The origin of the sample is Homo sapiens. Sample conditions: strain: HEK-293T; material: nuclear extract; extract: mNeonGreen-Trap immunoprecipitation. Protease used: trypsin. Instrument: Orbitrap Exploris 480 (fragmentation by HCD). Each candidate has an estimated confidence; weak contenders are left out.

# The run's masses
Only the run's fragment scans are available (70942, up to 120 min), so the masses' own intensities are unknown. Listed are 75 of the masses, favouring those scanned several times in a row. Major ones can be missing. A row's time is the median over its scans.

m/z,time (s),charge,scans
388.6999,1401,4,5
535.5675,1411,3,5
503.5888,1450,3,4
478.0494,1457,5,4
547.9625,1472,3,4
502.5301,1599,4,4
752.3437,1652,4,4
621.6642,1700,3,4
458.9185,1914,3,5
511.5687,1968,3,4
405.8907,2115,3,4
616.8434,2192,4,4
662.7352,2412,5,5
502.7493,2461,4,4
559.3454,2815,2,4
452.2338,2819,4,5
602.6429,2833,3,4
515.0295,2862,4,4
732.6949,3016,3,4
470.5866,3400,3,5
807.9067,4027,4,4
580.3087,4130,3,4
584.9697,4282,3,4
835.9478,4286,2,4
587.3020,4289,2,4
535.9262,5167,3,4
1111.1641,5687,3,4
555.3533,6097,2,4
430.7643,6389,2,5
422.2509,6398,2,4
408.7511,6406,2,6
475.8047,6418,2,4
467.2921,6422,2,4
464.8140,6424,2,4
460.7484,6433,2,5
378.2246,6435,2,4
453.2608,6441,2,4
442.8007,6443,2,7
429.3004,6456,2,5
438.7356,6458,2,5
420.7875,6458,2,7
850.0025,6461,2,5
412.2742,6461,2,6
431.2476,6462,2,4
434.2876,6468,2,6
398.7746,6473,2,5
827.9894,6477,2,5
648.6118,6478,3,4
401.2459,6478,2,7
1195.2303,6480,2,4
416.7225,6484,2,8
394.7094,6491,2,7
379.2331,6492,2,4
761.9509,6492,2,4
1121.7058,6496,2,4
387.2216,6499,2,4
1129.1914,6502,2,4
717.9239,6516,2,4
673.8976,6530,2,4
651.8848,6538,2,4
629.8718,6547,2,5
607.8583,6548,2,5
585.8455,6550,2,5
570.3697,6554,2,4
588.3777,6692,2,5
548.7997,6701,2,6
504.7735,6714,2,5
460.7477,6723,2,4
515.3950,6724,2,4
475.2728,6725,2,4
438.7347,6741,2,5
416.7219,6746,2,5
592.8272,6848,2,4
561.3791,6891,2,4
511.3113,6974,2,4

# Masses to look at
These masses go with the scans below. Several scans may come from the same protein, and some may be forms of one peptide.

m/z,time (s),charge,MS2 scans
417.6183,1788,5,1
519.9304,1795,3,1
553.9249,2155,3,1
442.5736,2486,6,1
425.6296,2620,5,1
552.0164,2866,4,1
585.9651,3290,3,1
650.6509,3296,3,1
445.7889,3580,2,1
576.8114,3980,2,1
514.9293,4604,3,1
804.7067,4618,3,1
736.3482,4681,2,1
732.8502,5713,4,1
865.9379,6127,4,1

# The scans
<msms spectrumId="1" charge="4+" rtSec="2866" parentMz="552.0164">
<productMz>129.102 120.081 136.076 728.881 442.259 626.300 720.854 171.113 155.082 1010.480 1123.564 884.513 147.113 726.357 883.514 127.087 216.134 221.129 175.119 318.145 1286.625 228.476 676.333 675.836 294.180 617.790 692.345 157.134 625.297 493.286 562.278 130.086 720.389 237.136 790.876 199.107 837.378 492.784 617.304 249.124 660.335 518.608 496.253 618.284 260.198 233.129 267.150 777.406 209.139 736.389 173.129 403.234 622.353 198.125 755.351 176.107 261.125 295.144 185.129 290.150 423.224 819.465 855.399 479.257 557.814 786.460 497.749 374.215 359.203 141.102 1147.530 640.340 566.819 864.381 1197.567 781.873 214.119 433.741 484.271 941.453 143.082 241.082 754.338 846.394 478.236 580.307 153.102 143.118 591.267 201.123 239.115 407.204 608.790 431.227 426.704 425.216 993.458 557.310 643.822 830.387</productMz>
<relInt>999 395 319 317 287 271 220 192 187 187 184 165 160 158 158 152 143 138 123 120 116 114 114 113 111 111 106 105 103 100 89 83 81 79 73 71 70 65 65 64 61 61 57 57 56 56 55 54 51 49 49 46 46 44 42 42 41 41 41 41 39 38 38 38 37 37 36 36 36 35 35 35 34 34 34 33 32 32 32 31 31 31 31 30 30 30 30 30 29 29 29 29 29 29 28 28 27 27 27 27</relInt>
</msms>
Call: HVSTAEETVQEEEREIYR (99%)
Source protein: Sentrin-specific protease 1 (SENP1, Q9P0U3)
Identified fragments: Y immonium = 136.076; y9^2+ = 626.300; y11^2+ = 726.357; y1 = 175.119; y10^2+ isotope = 676.333; y10^2+ = 675.836; y9-NH3^2+ = 617.790; b6 = 625.297; y8^2+ = 562.278; b2 = 237.136; y12^2+ = 790.876; b8-H2O = 837.378; y9-H2O^2+ = 617.304; b5 = 496.253; a2 = 209.139; b8 = 855.399; y7^2+ = 497.749; y12-H2O^2+ = 781.873; y15^2+ = 941.453; b7 = 754.338; y13-H2O^2+ = 846.394; b5-H2O = 478.236; y4 = 580.307; b4-H2O = 407.204; b4 = 425.216

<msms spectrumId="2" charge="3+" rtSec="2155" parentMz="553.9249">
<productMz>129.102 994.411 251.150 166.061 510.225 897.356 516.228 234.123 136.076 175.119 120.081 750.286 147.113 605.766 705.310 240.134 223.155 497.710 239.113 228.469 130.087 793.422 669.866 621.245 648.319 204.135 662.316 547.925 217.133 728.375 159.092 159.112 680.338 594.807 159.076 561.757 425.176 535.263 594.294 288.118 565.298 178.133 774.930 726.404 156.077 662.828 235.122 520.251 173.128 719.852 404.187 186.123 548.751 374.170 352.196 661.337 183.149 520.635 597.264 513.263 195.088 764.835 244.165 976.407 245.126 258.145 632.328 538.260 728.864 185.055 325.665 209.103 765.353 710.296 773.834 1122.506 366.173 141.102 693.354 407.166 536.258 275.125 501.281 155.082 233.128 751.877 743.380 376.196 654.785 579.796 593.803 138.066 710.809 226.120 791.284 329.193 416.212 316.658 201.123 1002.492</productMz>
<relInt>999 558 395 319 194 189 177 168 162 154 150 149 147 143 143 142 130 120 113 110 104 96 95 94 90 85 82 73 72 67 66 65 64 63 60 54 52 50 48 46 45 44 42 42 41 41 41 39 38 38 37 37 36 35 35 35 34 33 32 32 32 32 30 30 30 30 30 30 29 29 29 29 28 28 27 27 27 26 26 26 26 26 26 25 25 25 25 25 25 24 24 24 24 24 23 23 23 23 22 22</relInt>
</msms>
Call: IHTGEKPHQCGHCGR (99%)
Source protein: Zinc finger protein 696 (ZNF696, Q9H7X3)
Identified fragments: y9 = 994.411; b2 = 251.150; y8 = 897.356; y14^3+ = 516.228; y1 = 175.119; y13^2+ = 705.310; a2 = 223.155; y9^2+ = 497.710; precursor-H2O^3+ = 547.925; y10^2+ = 561.757; int. HTGE = 425.176; int. TGE = 288.118; b5-H2O = 520.251; b3 = 352.196; y14-H2O^2+ = 764.835; b5 = 538.260; y14^2+ = 773.834; y10 = 1122.506; y12^2+ = 654.785; int. TGEK = 416.212

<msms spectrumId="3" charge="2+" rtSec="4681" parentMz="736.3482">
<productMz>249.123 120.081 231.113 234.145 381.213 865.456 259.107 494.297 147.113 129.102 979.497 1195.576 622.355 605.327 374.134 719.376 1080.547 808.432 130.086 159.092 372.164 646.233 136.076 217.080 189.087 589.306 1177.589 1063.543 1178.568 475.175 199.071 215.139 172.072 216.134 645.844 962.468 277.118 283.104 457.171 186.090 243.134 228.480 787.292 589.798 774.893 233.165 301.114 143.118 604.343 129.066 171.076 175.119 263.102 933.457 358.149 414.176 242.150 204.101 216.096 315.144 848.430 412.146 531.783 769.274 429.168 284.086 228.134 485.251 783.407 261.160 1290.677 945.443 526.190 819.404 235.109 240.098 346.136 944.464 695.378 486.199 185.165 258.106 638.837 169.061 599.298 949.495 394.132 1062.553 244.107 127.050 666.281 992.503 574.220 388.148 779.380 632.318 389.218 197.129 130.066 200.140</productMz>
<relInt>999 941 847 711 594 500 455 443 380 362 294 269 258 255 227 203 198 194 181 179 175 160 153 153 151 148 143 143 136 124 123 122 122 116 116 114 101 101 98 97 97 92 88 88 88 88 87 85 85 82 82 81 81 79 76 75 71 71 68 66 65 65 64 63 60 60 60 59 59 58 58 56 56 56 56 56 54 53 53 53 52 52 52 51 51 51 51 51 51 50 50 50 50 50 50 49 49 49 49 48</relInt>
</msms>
Call: EFDTNGWQLFSK (99%)
Source protein: Sentrin-specific protease 1 (SENP1, Q9P0U3)
Identified fragments: a2 = 249.123; F immonium = 120.081; y2 = 234.145; y3 = 381.213; y7 = 865.456; b2-H2O = 259.107; y4 = 494.297; y1 = 147.113; y1-H2O = 129.102; y8 = 979.497; y10 = 1195.576; y5 = 622.355; y5-NH3 = 605.327; b3-H2O = 374.134; y9 = 1080.547; y6 = 808.432; y1-NH3 = 130.086; W immonium = 159.092; int. GWQ = 372.164; int. DT = 217.080; int. DT-CO = 189.087; int. DT-H2O = 199.071; int. NG = 172.072; y2-H2O = 216.134; y8-NH3 = 962.468; b2 = 277.118; int. LF-CO = 233.165; y5-H2O = 604.343; int. FD = 263.102; int. NGW = 358.149; int. QL = 242.150; int. TN = 216.096; int. WQ = 315.144; y7-NH3 = 848.430; int. GWQL = 485.251; int. LF = 261.160; int. FS = 235.109; int. GW = 244.107; int. DTNG = 388.148; int. QLF = 389.218

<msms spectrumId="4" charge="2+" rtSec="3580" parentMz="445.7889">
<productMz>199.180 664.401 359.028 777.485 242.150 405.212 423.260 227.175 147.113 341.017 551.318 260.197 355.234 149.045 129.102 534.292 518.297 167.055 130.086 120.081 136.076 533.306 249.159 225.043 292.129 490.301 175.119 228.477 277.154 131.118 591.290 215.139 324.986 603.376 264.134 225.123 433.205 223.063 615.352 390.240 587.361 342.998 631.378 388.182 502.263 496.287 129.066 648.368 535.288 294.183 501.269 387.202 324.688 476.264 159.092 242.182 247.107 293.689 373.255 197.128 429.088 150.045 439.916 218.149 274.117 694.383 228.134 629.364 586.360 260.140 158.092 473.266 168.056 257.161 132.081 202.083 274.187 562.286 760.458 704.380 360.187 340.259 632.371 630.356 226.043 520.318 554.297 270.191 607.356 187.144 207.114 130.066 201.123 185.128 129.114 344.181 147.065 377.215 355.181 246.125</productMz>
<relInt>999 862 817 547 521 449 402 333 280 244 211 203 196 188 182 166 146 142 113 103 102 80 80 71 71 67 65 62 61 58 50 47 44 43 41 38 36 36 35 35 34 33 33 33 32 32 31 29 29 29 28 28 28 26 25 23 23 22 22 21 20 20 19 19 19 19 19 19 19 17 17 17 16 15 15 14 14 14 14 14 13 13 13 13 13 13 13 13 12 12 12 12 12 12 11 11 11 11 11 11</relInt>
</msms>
Call: ILLQYLK (50%); else LLLQYLK (50%)
Leucine and isoleucine cannot be told apart here.
Source protein: Sentrin-specific protease 1 (SENP1, Q9P0U3) (or a close relative)
Identified fragments for the first candidate: a2 = 199.180; y5 = 664.401; y6 = 777.485; int. LQ = 242.150; int. LQY = 405.212; y3 = 423.260; b2 = 227.175; y1 = 147.113; y4 = 551.318; y2 = 260.197; int. LLQ = 355.234; y1-H2O = 129.102; y4-NH3 = 534.292; int. LLQY = 518.297; y1-NH3 = 130.086; Y immonium = 136.076; y4-H2O = 533.306; int. YL-CO = 249.159; int. QY = 292.129; int. YL = 277.154; int. QY-CO = 264.134; b5 = 631.378; y6-NH3 = 760.458; b3 = 340.259

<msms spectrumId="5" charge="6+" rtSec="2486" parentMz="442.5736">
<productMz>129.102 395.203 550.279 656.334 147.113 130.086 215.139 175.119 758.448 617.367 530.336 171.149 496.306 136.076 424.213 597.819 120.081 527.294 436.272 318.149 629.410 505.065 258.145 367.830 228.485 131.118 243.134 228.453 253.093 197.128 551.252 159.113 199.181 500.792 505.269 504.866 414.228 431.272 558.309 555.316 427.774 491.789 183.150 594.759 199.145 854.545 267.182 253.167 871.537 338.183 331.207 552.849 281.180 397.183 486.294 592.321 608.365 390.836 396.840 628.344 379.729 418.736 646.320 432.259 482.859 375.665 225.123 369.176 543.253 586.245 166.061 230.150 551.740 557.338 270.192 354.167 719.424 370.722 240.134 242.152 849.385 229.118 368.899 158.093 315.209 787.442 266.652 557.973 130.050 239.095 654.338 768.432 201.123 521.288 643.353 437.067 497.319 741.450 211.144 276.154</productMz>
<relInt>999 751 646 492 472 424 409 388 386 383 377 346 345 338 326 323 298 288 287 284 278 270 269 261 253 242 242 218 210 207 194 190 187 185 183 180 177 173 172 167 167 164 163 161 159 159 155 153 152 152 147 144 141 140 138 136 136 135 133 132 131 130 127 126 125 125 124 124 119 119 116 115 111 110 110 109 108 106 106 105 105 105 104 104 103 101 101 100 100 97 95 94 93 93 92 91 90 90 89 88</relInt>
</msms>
Call: LQEREHSVHDSVELHLRVPLEK (99%)
Source protein: Sentrin-specific protease 1 (SENP1, Q9P0U3)
Identified fragments: y1-H2O = 129.102; b9-NH3^2+ = 550.279; b5 = 656.334; y1 = 147.113; y1-NH3 = 130.086; y10^2+ = 617.367; y8^2+ = 496.306; b4 = 527.294; y2-H2O = 258.145; y14^3+ isotope = 558.309; y7^2+ = 427.774; y7 = 854.545; y8^3+ = 331.207; y9^2+ = 552.849; y4 = 486.294; y10-H2O^2+ = 608.365; a5 = 628.344; b2-NH3 = 225.123; int. QERE = 543.253; b3-NH3 = 354.167; b2 = 242.152; y9^3+ = 368.899; y14^3+ = 557.973; y6 = 741.450; y2 = 276.154
Likely also present: IRQEEIEIEVVQRK (4+, m/z 443.00): b2 = 270.192; y3 = 431.272; y5 = 629.410; y6 = 758.448; y7 = 871.537

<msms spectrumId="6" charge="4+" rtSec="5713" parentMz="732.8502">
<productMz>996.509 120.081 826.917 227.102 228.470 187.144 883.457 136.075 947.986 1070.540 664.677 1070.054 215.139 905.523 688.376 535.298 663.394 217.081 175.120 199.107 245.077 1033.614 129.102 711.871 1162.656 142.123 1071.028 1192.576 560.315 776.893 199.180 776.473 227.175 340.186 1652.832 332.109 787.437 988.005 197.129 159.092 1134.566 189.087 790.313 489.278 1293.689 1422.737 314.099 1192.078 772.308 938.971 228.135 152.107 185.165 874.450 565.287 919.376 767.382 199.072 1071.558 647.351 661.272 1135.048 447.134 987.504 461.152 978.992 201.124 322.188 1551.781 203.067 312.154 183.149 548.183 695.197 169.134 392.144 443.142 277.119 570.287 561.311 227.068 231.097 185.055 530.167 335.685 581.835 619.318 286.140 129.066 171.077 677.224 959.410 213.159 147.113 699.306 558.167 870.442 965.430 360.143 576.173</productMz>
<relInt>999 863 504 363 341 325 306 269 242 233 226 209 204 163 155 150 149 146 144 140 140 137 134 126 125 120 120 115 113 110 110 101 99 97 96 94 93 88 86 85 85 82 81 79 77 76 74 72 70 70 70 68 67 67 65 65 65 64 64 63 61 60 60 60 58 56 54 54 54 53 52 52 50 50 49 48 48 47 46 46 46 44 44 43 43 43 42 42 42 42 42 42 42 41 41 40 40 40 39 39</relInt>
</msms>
Call: LTDSEDEFPEITEEMEKEIKNVFR (99%)
Source protein: Sentrin-specific protease 1 (SENP1, Q9P0U3)
Identified fragments: y16^2+ = 996.509; F immonium = 120.081; y13^2+ = 826.917; int. PE = 227.102; a2 = 187.144; y14^2+ = 883.457; y15^2+ = 947.986; y16^3+ = 664.677; y17^2+ = 1070.054; b2 = 215.139; y7 = 905.523; y4 = 535.298; y5 = 663.394; int. TD = 217.081; y1 = 175.120; int. PE-CO = 199.107; int. ED = 245.077; y8 = 1033.614; y11^2+ = 711.871; y9 = 1162.656; y19^2+ isotope = 1192.576; y6 = 776.473; int. PEI = 340.186; y13 = 1652.832; int. DSE = 332.109; y16-NH3^2+ = 988.005; b2-H2O = 197.129; y18^2+ = 1134.566; int. TD-CO = 189.087; b7 = 790.313; y10 = 1293.689; y11 = 1422.737; int. DSE-H2O = 314.099; y19^2+ = 1192.078; b7-H2O = 772.308; y15-H2O^2+ = 938.971; y14-H2O^2+ = 874.450; b8-H2O = 919.376; y12-H2O^2+ = 767.382; int. TD-H2O = 199.072; y10^2+ = 647.351; b6 = 661.272; int. DSED = 447.134; y16-H2O^2+ = 987.504; int. SEDE = 461.152; y2 = 322.188; y12 = 1551.781; int. DS = 203.067; b3-H2O = 312.154; int. DEF = 392.144; int. EF = 277.119; int. ED-H2O = 227.068; int. TE = 231.097; int. DS-H2O = 185.055; y9^2+ = 581.835; int. TEE = 360.143

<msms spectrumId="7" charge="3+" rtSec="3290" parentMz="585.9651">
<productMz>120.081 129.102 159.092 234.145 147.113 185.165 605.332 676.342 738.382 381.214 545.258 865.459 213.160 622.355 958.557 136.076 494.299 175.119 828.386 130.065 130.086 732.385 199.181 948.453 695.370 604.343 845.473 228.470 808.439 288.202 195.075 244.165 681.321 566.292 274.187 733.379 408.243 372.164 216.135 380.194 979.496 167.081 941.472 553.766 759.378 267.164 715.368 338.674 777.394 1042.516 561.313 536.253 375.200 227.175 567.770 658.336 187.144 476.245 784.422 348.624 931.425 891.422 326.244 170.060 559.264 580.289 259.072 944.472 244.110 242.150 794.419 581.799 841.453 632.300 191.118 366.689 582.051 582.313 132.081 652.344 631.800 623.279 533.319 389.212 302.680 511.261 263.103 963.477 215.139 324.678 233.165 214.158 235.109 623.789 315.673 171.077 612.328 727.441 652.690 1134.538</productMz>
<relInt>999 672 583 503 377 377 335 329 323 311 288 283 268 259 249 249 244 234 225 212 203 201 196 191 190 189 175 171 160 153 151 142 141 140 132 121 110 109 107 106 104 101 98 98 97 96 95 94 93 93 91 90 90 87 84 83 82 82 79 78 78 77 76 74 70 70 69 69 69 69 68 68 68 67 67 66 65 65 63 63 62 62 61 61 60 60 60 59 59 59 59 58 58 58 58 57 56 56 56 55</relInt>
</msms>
Compared with scan 3, the neutral mass is about 284.19 Da heavier. Shared peaks include that scan's y1, y2, y3, y4, y5, y6, y7 and y8. Moved by the same mass: that scan's b2 to 561.313 (b4 here).
Call: RKEFDTNGWQLFSK (99%)
Source protein: Sentrin-specific protease 1 (SENP1, Q9P0U3)
Identified fragments: F immonium = 120.081; y1-H2O = 129.102; W immonium = 159.092; y2 = 234.145; y1 = 147.113; y5-NH3 = 605.332; b5 = 676.342; y3 = 381.214; y7 = 865.459; y5 = 622.355; y4 = 494.299; y1-NH3 = 130.086; b8 = 948.453; y5-H2O = 604.343; y6 = 808.439; int. GWQ = 372.164; y2-H2O = 216.135; b6-H2O^2+ = 380.194; y8 = 979.496; b6-H2O = 759.378; b5^2+ = 338.674; b6 = 777.394; b4 = 561.313; b9^2+ = 567.770; b5-H2O = 658.336; b8-NH3 = 931.425; b7 = 891.422; b9-NH3^2+ = 559.264; precursor-NH3^3+ = 580.289; int. GW = 244.110; int. QL = 242.150; b10^2+ isotope = 632.300; b10^2+ = 631.800; b10-NH3^2+ = 623.279; a4 = 533.319; y5-H2O^2+ = 302.680; int. FD = 263.103; int. FS = 235.109; b9 = 1134.538
Likely also present: QM[+15.9949]EDGHTLFDYEVR (3+, m/z 585.93): y1 = 175.119; y2 = 274.187; y4 = 566.292; y5 = 681.321; y6 = 828.386; y7 = 941.472; y8 = 1042.516

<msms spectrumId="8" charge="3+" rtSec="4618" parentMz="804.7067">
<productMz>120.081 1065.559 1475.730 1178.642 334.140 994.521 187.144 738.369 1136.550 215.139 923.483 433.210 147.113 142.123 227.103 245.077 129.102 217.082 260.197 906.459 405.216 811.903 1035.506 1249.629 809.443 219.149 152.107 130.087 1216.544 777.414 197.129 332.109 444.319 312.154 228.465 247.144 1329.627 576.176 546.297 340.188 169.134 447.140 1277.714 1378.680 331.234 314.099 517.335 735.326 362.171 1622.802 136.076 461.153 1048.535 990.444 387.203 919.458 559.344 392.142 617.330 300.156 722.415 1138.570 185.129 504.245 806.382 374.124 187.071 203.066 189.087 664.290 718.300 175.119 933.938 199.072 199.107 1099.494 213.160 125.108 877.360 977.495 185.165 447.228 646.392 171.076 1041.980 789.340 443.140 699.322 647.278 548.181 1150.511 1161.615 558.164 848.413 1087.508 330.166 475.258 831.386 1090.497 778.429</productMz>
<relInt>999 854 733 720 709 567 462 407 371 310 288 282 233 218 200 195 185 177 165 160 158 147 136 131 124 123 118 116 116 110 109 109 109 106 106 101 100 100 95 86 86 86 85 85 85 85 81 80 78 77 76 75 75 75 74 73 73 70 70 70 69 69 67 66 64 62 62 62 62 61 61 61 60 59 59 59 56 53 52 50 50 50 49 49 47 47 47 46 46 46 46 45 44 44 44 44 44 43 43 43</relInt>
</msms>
Relative to scan 6, the neutral mass is about 516.27 Da lighter. Shared peaks include scan 6's b2. Shifted by that mass: that scan's y6 to 260.197 (y2 here), y8 to 517.335 (y4 here), y10 to 777.414 (y6 here), y11 to 906.459 (y7 here), y12 to 1035.506 (y8 here).
Call: LTDSEDEFPEITEEMEKEIK (99%)
Source protein: Sentrin-specific protease 1 (SENP1, Q9P0U3)
Identified fragments: F immonium = 120.081; y12 = 1475.730; a2 = 187.144; y12^2+ = 738.369; y9 = 1136.550; b2 = 215.139; y1 = 147.113; y1-H2O = 129.102; y2 = 260.197; y7 = 906.459; y13^2+ = 811.903; y8 = 1035.506; y10 = 1249.629; y1-NH3 = 130.087; y6 = 777.414; b2-H2O = 197.129; int. DSE = 332.109; b3-H2O = 312.154; int. PEI = 340.188; y11 = 1378.680; int. DSE-H2O = 314.099; y4 = 517.335; y13 = 1622.802; int. SEDE = 461.153; int. DEF = 392.142; y15^2+ = 933.938; y18^2+ = 1099.494; y17^2+ = 1041.980; int. PEITEE = 699.322; b3 = 330.166

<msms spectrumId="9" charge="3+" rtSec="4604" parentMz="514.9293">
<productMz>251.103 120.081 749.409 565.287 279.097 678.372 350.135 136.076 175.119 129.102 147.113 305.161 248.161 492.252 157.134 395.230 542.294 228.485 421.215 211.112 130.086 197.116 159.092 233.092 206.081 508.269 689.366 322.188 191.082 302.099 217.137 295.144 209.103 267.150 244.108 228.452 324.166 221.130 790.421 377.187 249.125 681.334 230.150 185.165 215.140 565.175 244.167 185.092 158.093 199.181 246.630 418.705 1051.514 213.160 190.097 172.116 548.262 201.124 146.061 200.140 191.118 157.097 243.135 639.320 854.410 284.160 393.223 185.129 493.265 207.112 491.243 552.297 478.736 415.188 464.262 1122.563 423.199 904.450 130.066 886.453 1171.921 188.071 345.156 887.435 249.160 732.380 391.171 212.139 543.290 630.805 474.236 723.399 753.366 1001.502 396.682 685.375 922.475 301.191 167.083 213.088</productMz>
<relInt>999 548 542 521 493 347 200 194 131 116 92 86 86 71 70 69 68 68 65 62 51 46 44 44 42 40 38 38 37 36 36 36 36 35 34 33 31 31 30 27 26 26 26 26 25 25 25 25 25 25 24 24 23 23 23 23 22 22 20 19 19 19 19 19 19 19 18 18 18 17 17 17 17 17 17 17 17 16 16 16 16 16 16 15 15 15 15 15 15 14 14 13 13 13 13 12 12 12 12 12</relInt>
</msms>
Call: PSVHAFNTFFFTK (99%)
Source protein: Sentrin-specific protease 1 (SENP1, Q9P0U3)
Identified fragments: F immonium = 120.081; y1-H2O = 129.102; y1 = 147.113; y2 = 248.161; b5 = 492.252; y3 = 395.230; y4 = 542.294; b4 = 421.215; b4^2+ = 211.112; y1-NH3 = 130.086; y5 = 689.366; int. SVH = 324.166; y6 = 790.421; b7^2+ = 377.187; y2-H2O = 230.150; b2 = 185.092; b5^2+ = 246.630; b8-H2O^2+ = 418.705; y8 = 1051.514; a2 = 157.097; b6 = 639.320; b8 = 854.410; b3 = 284.160; a4 = 393.223; a5 = 464.262; y9 = 1122.563; y7 = 904.450; y7-H2O = 886.453; y7-NH3 = 887.435; b7 = 753.366; b9 = 1001.502; b2-H2O = 167.083

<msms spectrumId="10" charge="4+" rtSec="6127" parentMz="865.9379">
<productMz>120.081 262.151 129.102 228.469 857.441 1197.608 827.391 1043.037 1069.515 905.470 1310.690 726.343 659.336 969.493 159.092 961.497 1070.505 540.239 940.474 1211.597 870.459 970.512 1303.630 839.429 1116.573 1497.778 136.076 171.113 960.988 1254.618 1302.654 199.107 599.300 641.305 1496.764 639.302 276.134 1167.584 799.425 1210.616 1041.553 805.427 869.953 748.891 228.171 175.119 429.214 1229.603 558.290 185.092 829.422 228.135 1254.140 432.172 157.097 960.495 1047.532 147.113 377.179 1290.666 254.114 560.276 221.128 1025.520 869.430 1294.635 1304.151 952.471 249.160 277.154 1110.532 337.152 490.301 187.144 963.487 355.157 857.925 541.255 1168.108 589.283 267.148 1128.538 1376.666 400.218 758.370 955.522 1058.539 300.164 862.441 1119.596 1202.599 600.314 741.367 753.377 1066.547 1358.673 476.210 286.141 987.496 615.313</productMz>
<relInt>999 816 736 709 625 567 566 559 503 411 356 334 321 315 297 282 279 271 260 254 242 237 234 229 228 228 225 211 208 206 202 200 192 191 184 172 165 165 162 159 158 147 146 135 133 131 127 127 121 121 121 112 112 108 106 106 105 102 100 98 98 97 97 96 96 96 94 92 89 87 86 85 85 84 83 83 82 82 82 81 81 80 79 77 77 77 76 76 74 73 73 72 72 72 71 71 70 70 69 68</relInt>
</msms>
Call: VKDSQTPTPSSTFFQAELWIKELTSVYDSR (99%)
Source protein: Sentrin-specific protease 1 (SENP1, Q9P0U3)
Identified fragments: F immonium = 120.081; y2 = 262.151; b8 = 857.441; y10 = 1197.608; y7 = 827.391; y17^2+ = 1043.037; y9 = 1069.515; y15^2+ = 905.470; y11 = 1310.690; y6 = 726.343; b6 = 659.336; y16^2+ = 969.493; W immonium = 159.092; y16-NH3^2+ isotope = 961.497; y4 = 540.239; y8 = 940.474; b12-H2O = 1211.597; y14^2+ isotope = 870.459; b8-H2O = 839.429; y18^2+ = 1116.573; y12 isotope = 1497.778; Y immonium = 136.076; int. TP-CO = 171.113; y16-NH3^2+ = 960.988; y22^2+ = 1302.654; int. TP = 199.107; y10^2+ = 599.300; y12 = 1496.764; y5 = 639.302; int. FQ = 276.134; y20^2+ = 1210.616; y13^2+ = 805.427; y14^2+ = 869.953; y12^2+ = 748.891; b2 = 228.171; y1 = 175.119; b8^2+ = 429.214; b12 = 1229.603; b5 = 558.290; int. PS = 185.092; y21^2+ = 1254.140; int. DSQT = 432.172; int. PS-CO = 157.097; y16-H2O^2+ = 960.495; y3 = 377.179; b11-H2O = 1110.532; y6-NH3^2+ = 355.157; b5-NH3 = 541.255; b11 = 1128.538; b13 = 1376.666; b14-H2O^2+ = 753.377; b13-H2O = 1358.673; int. FQAE = 476.210; int. TPS = 286.141; b12^2+ = 615.313

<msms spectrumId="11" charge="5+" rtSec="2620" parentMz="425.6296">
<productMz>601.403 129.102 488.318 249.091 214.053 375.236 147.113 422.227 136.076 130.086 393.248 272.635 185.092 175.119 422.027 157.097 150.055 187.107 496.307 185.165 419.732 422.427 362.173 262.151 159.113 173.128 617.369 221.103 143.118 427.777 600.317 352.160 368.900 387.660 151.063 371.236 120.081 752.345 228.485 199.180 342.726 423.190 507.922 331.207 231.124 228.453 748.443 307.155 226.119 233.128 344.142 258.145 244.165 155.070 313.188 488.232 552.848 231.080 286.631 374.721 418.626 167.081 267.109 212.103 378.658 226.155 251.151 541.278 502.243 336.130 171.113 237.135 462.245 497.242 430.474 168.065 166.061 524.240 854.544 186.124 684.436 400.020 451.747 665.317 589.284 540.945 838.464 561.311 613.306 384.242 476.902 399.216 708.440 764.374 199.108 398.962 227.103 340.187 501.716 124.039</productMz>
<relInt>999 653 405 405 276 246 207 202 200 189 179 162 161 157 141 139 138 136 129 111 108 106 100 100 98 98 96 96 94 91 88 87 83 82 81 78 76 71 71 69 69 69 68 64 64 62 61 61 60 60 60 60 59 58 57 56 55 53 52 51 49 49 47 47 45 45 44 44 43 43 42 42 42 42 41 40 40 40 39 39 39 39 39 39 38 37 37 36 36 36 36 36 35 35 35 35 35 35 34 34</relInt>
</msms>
Against scan 5, this peptide measures about 526.29 Da lighter. Recurring here: scan 5's y1, y7, y7^2+, y8^2+, y8^3+, y9^2+, y9^3+ and y10^2+.
Call: EHSVHDSVELHLRVPLEK (90%)
Source protein: Sentrin-specific protease 1 (SENP1, Q9P0U3)
Identified fragments: y1-H2O = 129.102; y1 = 147.113; precursor-NH3^5+ = 422.227; y1-NH3 = 130.086; precursor-H2O^5+ = 422.027; y8^2+ = 496.307; precursor-NH3^5+ isotope = 422.427; y10^2+ = 617.369; y7^2+ = 427.777; y9^3+ = 368.900; b7-H2O^2+ = 387.660; y6^2+ = 371.236; y8^3+ = 331.207; b6-H2O^2+ = 344.142; y2-H2O = 258.145; y9^2+ = 552.848; b5-H2O^2+ = 286.631; b2 = 267.109; b3-H2O = 336.130; y7 = 854.544; b9-H2O^2+ = 501.716

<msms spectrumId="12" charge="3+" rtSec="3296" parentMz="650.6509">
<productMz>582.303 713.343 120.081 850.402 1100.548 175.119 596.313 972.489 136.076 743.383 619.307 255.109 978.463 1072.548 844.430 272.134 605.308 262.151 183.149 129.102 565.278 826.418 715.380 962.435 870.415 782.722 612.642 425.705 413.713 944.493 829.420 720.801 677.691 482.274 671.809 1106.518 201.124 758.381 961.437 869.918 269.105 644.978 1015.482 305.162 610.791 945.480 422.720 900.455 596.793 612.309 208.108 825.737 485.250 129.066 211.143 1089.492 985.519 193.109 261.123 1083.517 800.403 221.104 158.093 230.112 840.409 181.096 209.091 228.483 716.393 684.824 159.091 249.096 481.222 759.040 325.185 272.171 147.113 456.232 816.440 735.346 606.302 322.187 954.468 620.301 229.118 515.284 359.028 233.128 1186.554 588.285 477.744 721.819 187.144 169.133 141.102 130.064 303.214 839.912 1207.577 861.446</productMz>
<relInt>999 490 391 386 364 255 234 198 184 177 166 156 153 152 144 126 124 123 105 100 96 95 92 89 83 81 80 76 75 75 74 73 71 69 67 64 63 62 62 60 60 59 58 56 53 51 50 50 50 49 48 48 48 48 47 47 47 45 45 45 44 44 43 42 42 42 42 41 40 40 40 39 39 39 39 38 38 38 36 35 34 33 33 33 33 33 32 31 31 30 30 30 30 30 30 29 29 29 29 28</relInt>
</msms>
Call: DRPINFTQQHMPYFR (99%)
Source protein: Sentrin-specific protease 1 (SENP1, Q9P0U3)
Identified fragments: y4 = 582.303; y5 = 713.343; F immonium = 120.081; y6 = 850.402; b9 = 1100.548; y1 = 175.119; b5 = 596.313; b8 = 972.489; Y immonium = 136.076; b6 = 743.383; b10^2+ = 619.307; b2-NH3 = 255.109; y7 = 978.463; a9 = 1072.548; b7 = 844.430; b2 = 272.134; int. PI-CO = 183.149; y4-NH3 = 565.278; b7-H2O = 826.418; y14^3+ isotope = 612.642; y6^2+ = 425.705; b7-H2O^2+ = 413.713; a8 = 944.493; b4 = 482.274; y8 = 1106.518; y7-NH3 = 961.437; int. HM = 269.105; precursor-NH3^3+ = 644.978; y2-NH3 = 305.162; b10-NH3^2+ = 610.791; b7^2+ = 422.720; y14^3+ = 612.309; y3 = 485.250; int. PI = 211.143; y8-NH3 = 1089.492; int. PY = 261.123; b9-NH3 = 1083.517; y1-NH3 = 158.093; int. TQ = 230.112; y13^2+ isotope = 840.409; b11^2+ = 684.824; y7-NH3^2+ = 481.222; int. PIN = 325.185; a7 = 816.440; y2 = 322.187; b4-NH3^2+ = 233.128; b8-H2O^2+ = 477.744; y13^2+ = 839.912; y9 = 1207.577

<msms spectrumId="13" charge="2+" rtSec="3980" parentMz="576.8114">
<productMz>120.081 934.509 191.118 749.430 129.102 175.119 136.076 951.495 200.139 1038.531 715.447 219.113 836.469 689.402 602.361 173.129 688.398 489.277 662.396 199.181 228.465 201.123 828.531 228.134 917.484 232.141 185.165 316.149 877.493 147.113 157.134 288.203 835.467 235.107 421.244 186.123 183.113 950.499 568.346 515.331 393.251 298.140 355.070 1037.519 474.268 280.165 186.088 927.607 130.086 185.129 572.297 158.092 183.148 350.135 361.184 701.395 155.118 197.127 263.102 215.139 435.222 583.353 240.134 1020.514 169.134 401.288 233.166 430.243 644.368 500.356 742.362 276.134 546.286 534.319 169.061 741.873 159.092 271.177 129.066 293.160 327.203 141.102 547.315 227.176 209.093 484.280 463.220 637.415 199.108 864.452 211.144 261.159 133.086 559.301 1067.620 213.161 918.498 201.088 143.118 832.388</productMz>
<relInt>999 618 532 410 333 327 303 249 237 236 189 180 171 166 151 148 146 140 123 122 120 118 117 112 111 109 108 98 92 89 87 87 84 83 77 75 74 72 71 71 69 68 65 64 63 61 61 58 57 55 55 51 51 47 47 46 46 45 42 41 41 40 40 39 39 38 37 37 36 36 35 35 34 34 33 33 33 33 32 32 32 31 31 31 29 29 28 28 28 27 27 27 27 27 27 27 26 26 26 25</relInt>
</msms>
Call: AFGQSFNLLR (99%)
Source protein: Zinc finger protein 696 (ZNF696, Q9H7X3)
Identified fragments: F immonium = 120.081; y8 = 934.509; a2 = 191.118; y6 = 749.430; y1 = 175.119; b2 = 219.113; y5 = 662.396; y8-NH3 = 917.484; y7 = 877.493; y2 = 288.203; y4 = 515.331; y1-NH3 = 158.092; y3 = 401.288; y7-H2O^2+ = 430.243; b3 = 276.134; y2-NH3 = 271.177

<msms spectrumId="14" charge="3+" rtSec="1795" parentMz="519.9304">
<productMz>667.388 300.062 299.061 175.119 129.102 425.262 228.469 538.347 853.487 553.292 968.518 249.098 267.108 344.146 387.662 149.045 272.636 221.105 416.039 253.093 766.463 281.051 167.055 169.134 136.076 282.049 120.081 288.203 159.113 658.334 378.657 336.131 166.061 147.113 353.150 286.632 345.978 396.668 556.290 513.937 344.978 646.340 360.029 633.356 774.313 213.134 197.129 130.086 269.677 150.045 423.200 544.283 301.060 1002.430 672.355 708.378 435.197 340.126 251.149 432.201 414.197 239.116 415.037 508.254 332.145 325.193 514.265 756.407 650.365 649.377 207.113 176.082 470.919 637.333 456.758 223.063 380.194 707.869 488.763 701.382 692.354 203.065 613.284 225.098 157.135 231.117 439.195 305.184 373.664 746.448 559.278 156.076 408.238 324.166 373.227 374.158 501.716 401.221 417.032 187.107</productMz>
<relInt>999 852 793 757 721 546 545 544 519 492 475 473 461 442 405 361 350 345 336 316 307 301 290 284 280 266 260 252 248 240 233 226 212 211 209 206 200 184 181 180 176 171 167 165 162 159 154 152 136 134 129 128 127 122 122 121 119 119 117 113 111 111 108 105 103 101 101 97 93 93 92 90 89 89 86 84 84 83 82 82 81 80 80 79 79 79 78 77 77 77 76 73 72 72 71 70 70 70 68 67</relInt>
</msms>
Relative to scan 11, this peptide measures about 566.34 Da lighter. The peaks in common include that scan's b2. Shifted by that mass, divided by the ion's charge: scan 11's y7 to 288.203 (y2 here), y8^2+ to 213.134 (y3^2+ here), y9^2+ to 269.677 (y4^2+ here).
Call: EHSVHDSVELHLR (99%)
Source protein: Sentrin-specific protease 1 (SENP1, Q9P0U3)
Identified fragments: y5 = 667.388; y1 = 175.119; y3 = 425.262; y4 = 538.347; y7 = 853.487; y9^2+ = 553.292; y8 = 968.518; b2-H2O = 249.098; b2 = 267.108; b6-H2O^2+ = 344.146; b7-H2O^2+ = 387.662; int. HD = 253.093; y6 = 766.463; y2 = 288.203; int. SV-CO = 159.113; b3-H2O = 336.131; b6^2+ = 353.150; b5-H2O^2+ = 286.632; b7^2+ = 396.668; y11^2+ = 646.340; b7-H2O = 774.313; y3^2+ = 213.134; y4^2+ = 269.677; y9-H2O^2+ = 544.283; b9-H2O = 1002.430; b4-H2O = 435.197; int. HDS = 340.126; int. LH = 251.149; a2 = 239.116; y5-H2O^2+ = 325.193; y5-NH3 = 650.365; y5-H2O = 649.377; y11-H2O^2+ = 637.333; int. ELH = 380.194; int. DS = 203.065; int. HS = 225.098; int. SVHD = 439.195; y3-NH3 = 408.238; int. HSV = 324.166; b9-H2O^2+ = 501.716; int. SV = 187.107

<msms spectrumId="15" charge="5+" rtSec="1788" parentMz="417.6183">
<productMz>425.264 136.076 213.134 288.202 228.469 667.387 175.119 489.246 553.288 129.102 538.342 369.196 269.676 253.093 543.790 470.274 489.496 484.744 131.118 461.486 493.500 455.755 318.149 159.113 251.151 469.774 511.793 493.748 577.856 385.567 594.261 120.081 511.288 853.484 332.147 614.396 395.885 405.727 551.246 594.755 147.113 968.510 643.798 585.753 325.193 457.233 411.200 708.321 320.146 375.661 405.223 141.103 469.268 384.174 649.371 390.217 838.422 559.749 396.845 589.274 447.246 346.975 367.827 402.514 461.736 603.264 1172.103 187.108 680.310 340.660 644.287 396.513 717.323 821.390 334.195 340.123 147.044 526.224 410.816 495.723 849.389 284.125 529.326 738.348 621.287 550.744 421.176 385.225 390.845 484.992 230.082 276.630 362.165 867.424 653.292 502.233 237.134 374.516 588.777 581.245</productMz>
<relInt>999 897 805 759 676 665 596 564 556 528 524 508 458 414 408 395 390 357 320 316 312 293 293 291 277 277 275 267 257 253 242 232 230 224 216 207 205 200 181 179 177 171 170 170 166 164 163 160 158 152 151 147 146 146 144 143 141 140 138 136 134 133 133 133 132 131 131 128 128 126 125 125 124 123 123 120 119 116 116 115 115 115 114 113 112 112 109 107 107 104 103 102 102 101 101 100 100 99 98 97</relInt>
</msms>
Against scan 14, the neutral mass is about 526.29 Da heavier. Recurring here: scan 14's y3, y3^2+, y4, y4^2+, y5, y7, y8 and y9^2+.
Call: LQEREHSVHDSVELHLR (99%)
Source protein: Sentrin-specific protease 1 (SENP1, Q9P0U3)
Identified fragments: y3 = 425.264; y3^2+ = 213.134; y2 = 288.202; y5 = 667.387; y1 = 175.119; y9^2+ = 553.288; y4 = 538.342; y9^3+ = 369.196; y4^2+ = 269.676; y7 = 853.484; y8 = 968.510; y5-H2O^2+ = 325.193; b10^3+ = 411.200; y5-H2O = 649.371; b14-H2O^2+ = 821.390; y5^2+ = 334.195; int. HDS = 340.123

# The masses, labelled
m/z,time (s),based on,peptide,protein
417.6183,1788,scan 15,LQEREHSVHDSVELHLR,SENP1
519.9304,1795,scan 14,EHSVHDSVELHLR,SENP1
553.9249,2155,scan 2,IHTGEKPHQCGHCGR,ZNF696
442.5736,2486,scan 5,LQEREHSVHDSVELHLRVPLEK,SENP1
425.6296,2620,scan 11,EHSVHDSVELHLRVPLEK,SENP1
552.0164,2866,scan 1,HVSTAEETVQEEEREIYR,SENP1
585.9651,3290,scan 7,RKEFDTNGWQLFSK,SENP1
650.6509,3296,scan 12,DRPINFTQQHMPYFR,SENP1
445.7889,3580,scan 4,ILLQYLK (I or L uncertain),SENP1 (or a close relative)
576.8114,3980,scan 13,AFGQSFNLLR,ZNF696
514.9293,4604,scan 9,PSVHAFNTFFFTK,SENP1
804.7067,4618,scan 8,LTDSEDEFPEITEEMEKEIK,SENP1
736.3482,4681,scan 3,EFDTNGWQLFSK,SENP1
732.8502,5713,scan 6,LTDSEDEFPEITEEMEKEIKNVFR,SENP1
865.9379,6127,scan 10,VKDSQTPTPSSTFFQAELWIKELTSVYDSR,SENP1

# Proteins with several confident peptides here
- Scans 1, 3, 4, 5, 6, 7, 8, 9, 10, 11, 12, 14 and 15: 13 peptides of Sentrin-specific protease 1 (SENP1, Q9P0U3). These scans cover residues 178-195, 323-352, 375-396, 413-436, 488-500, 562-568, 576-589 and 617-631 of its 644 residues. 1 of the peptides could also come from a close relative.
- Scans 2 and 13: 2 peptides of Zinc finger protein 696 (ZNF696, Q9H7X3). These scans cover residues 189-198 and 314-328 of its 374 residues.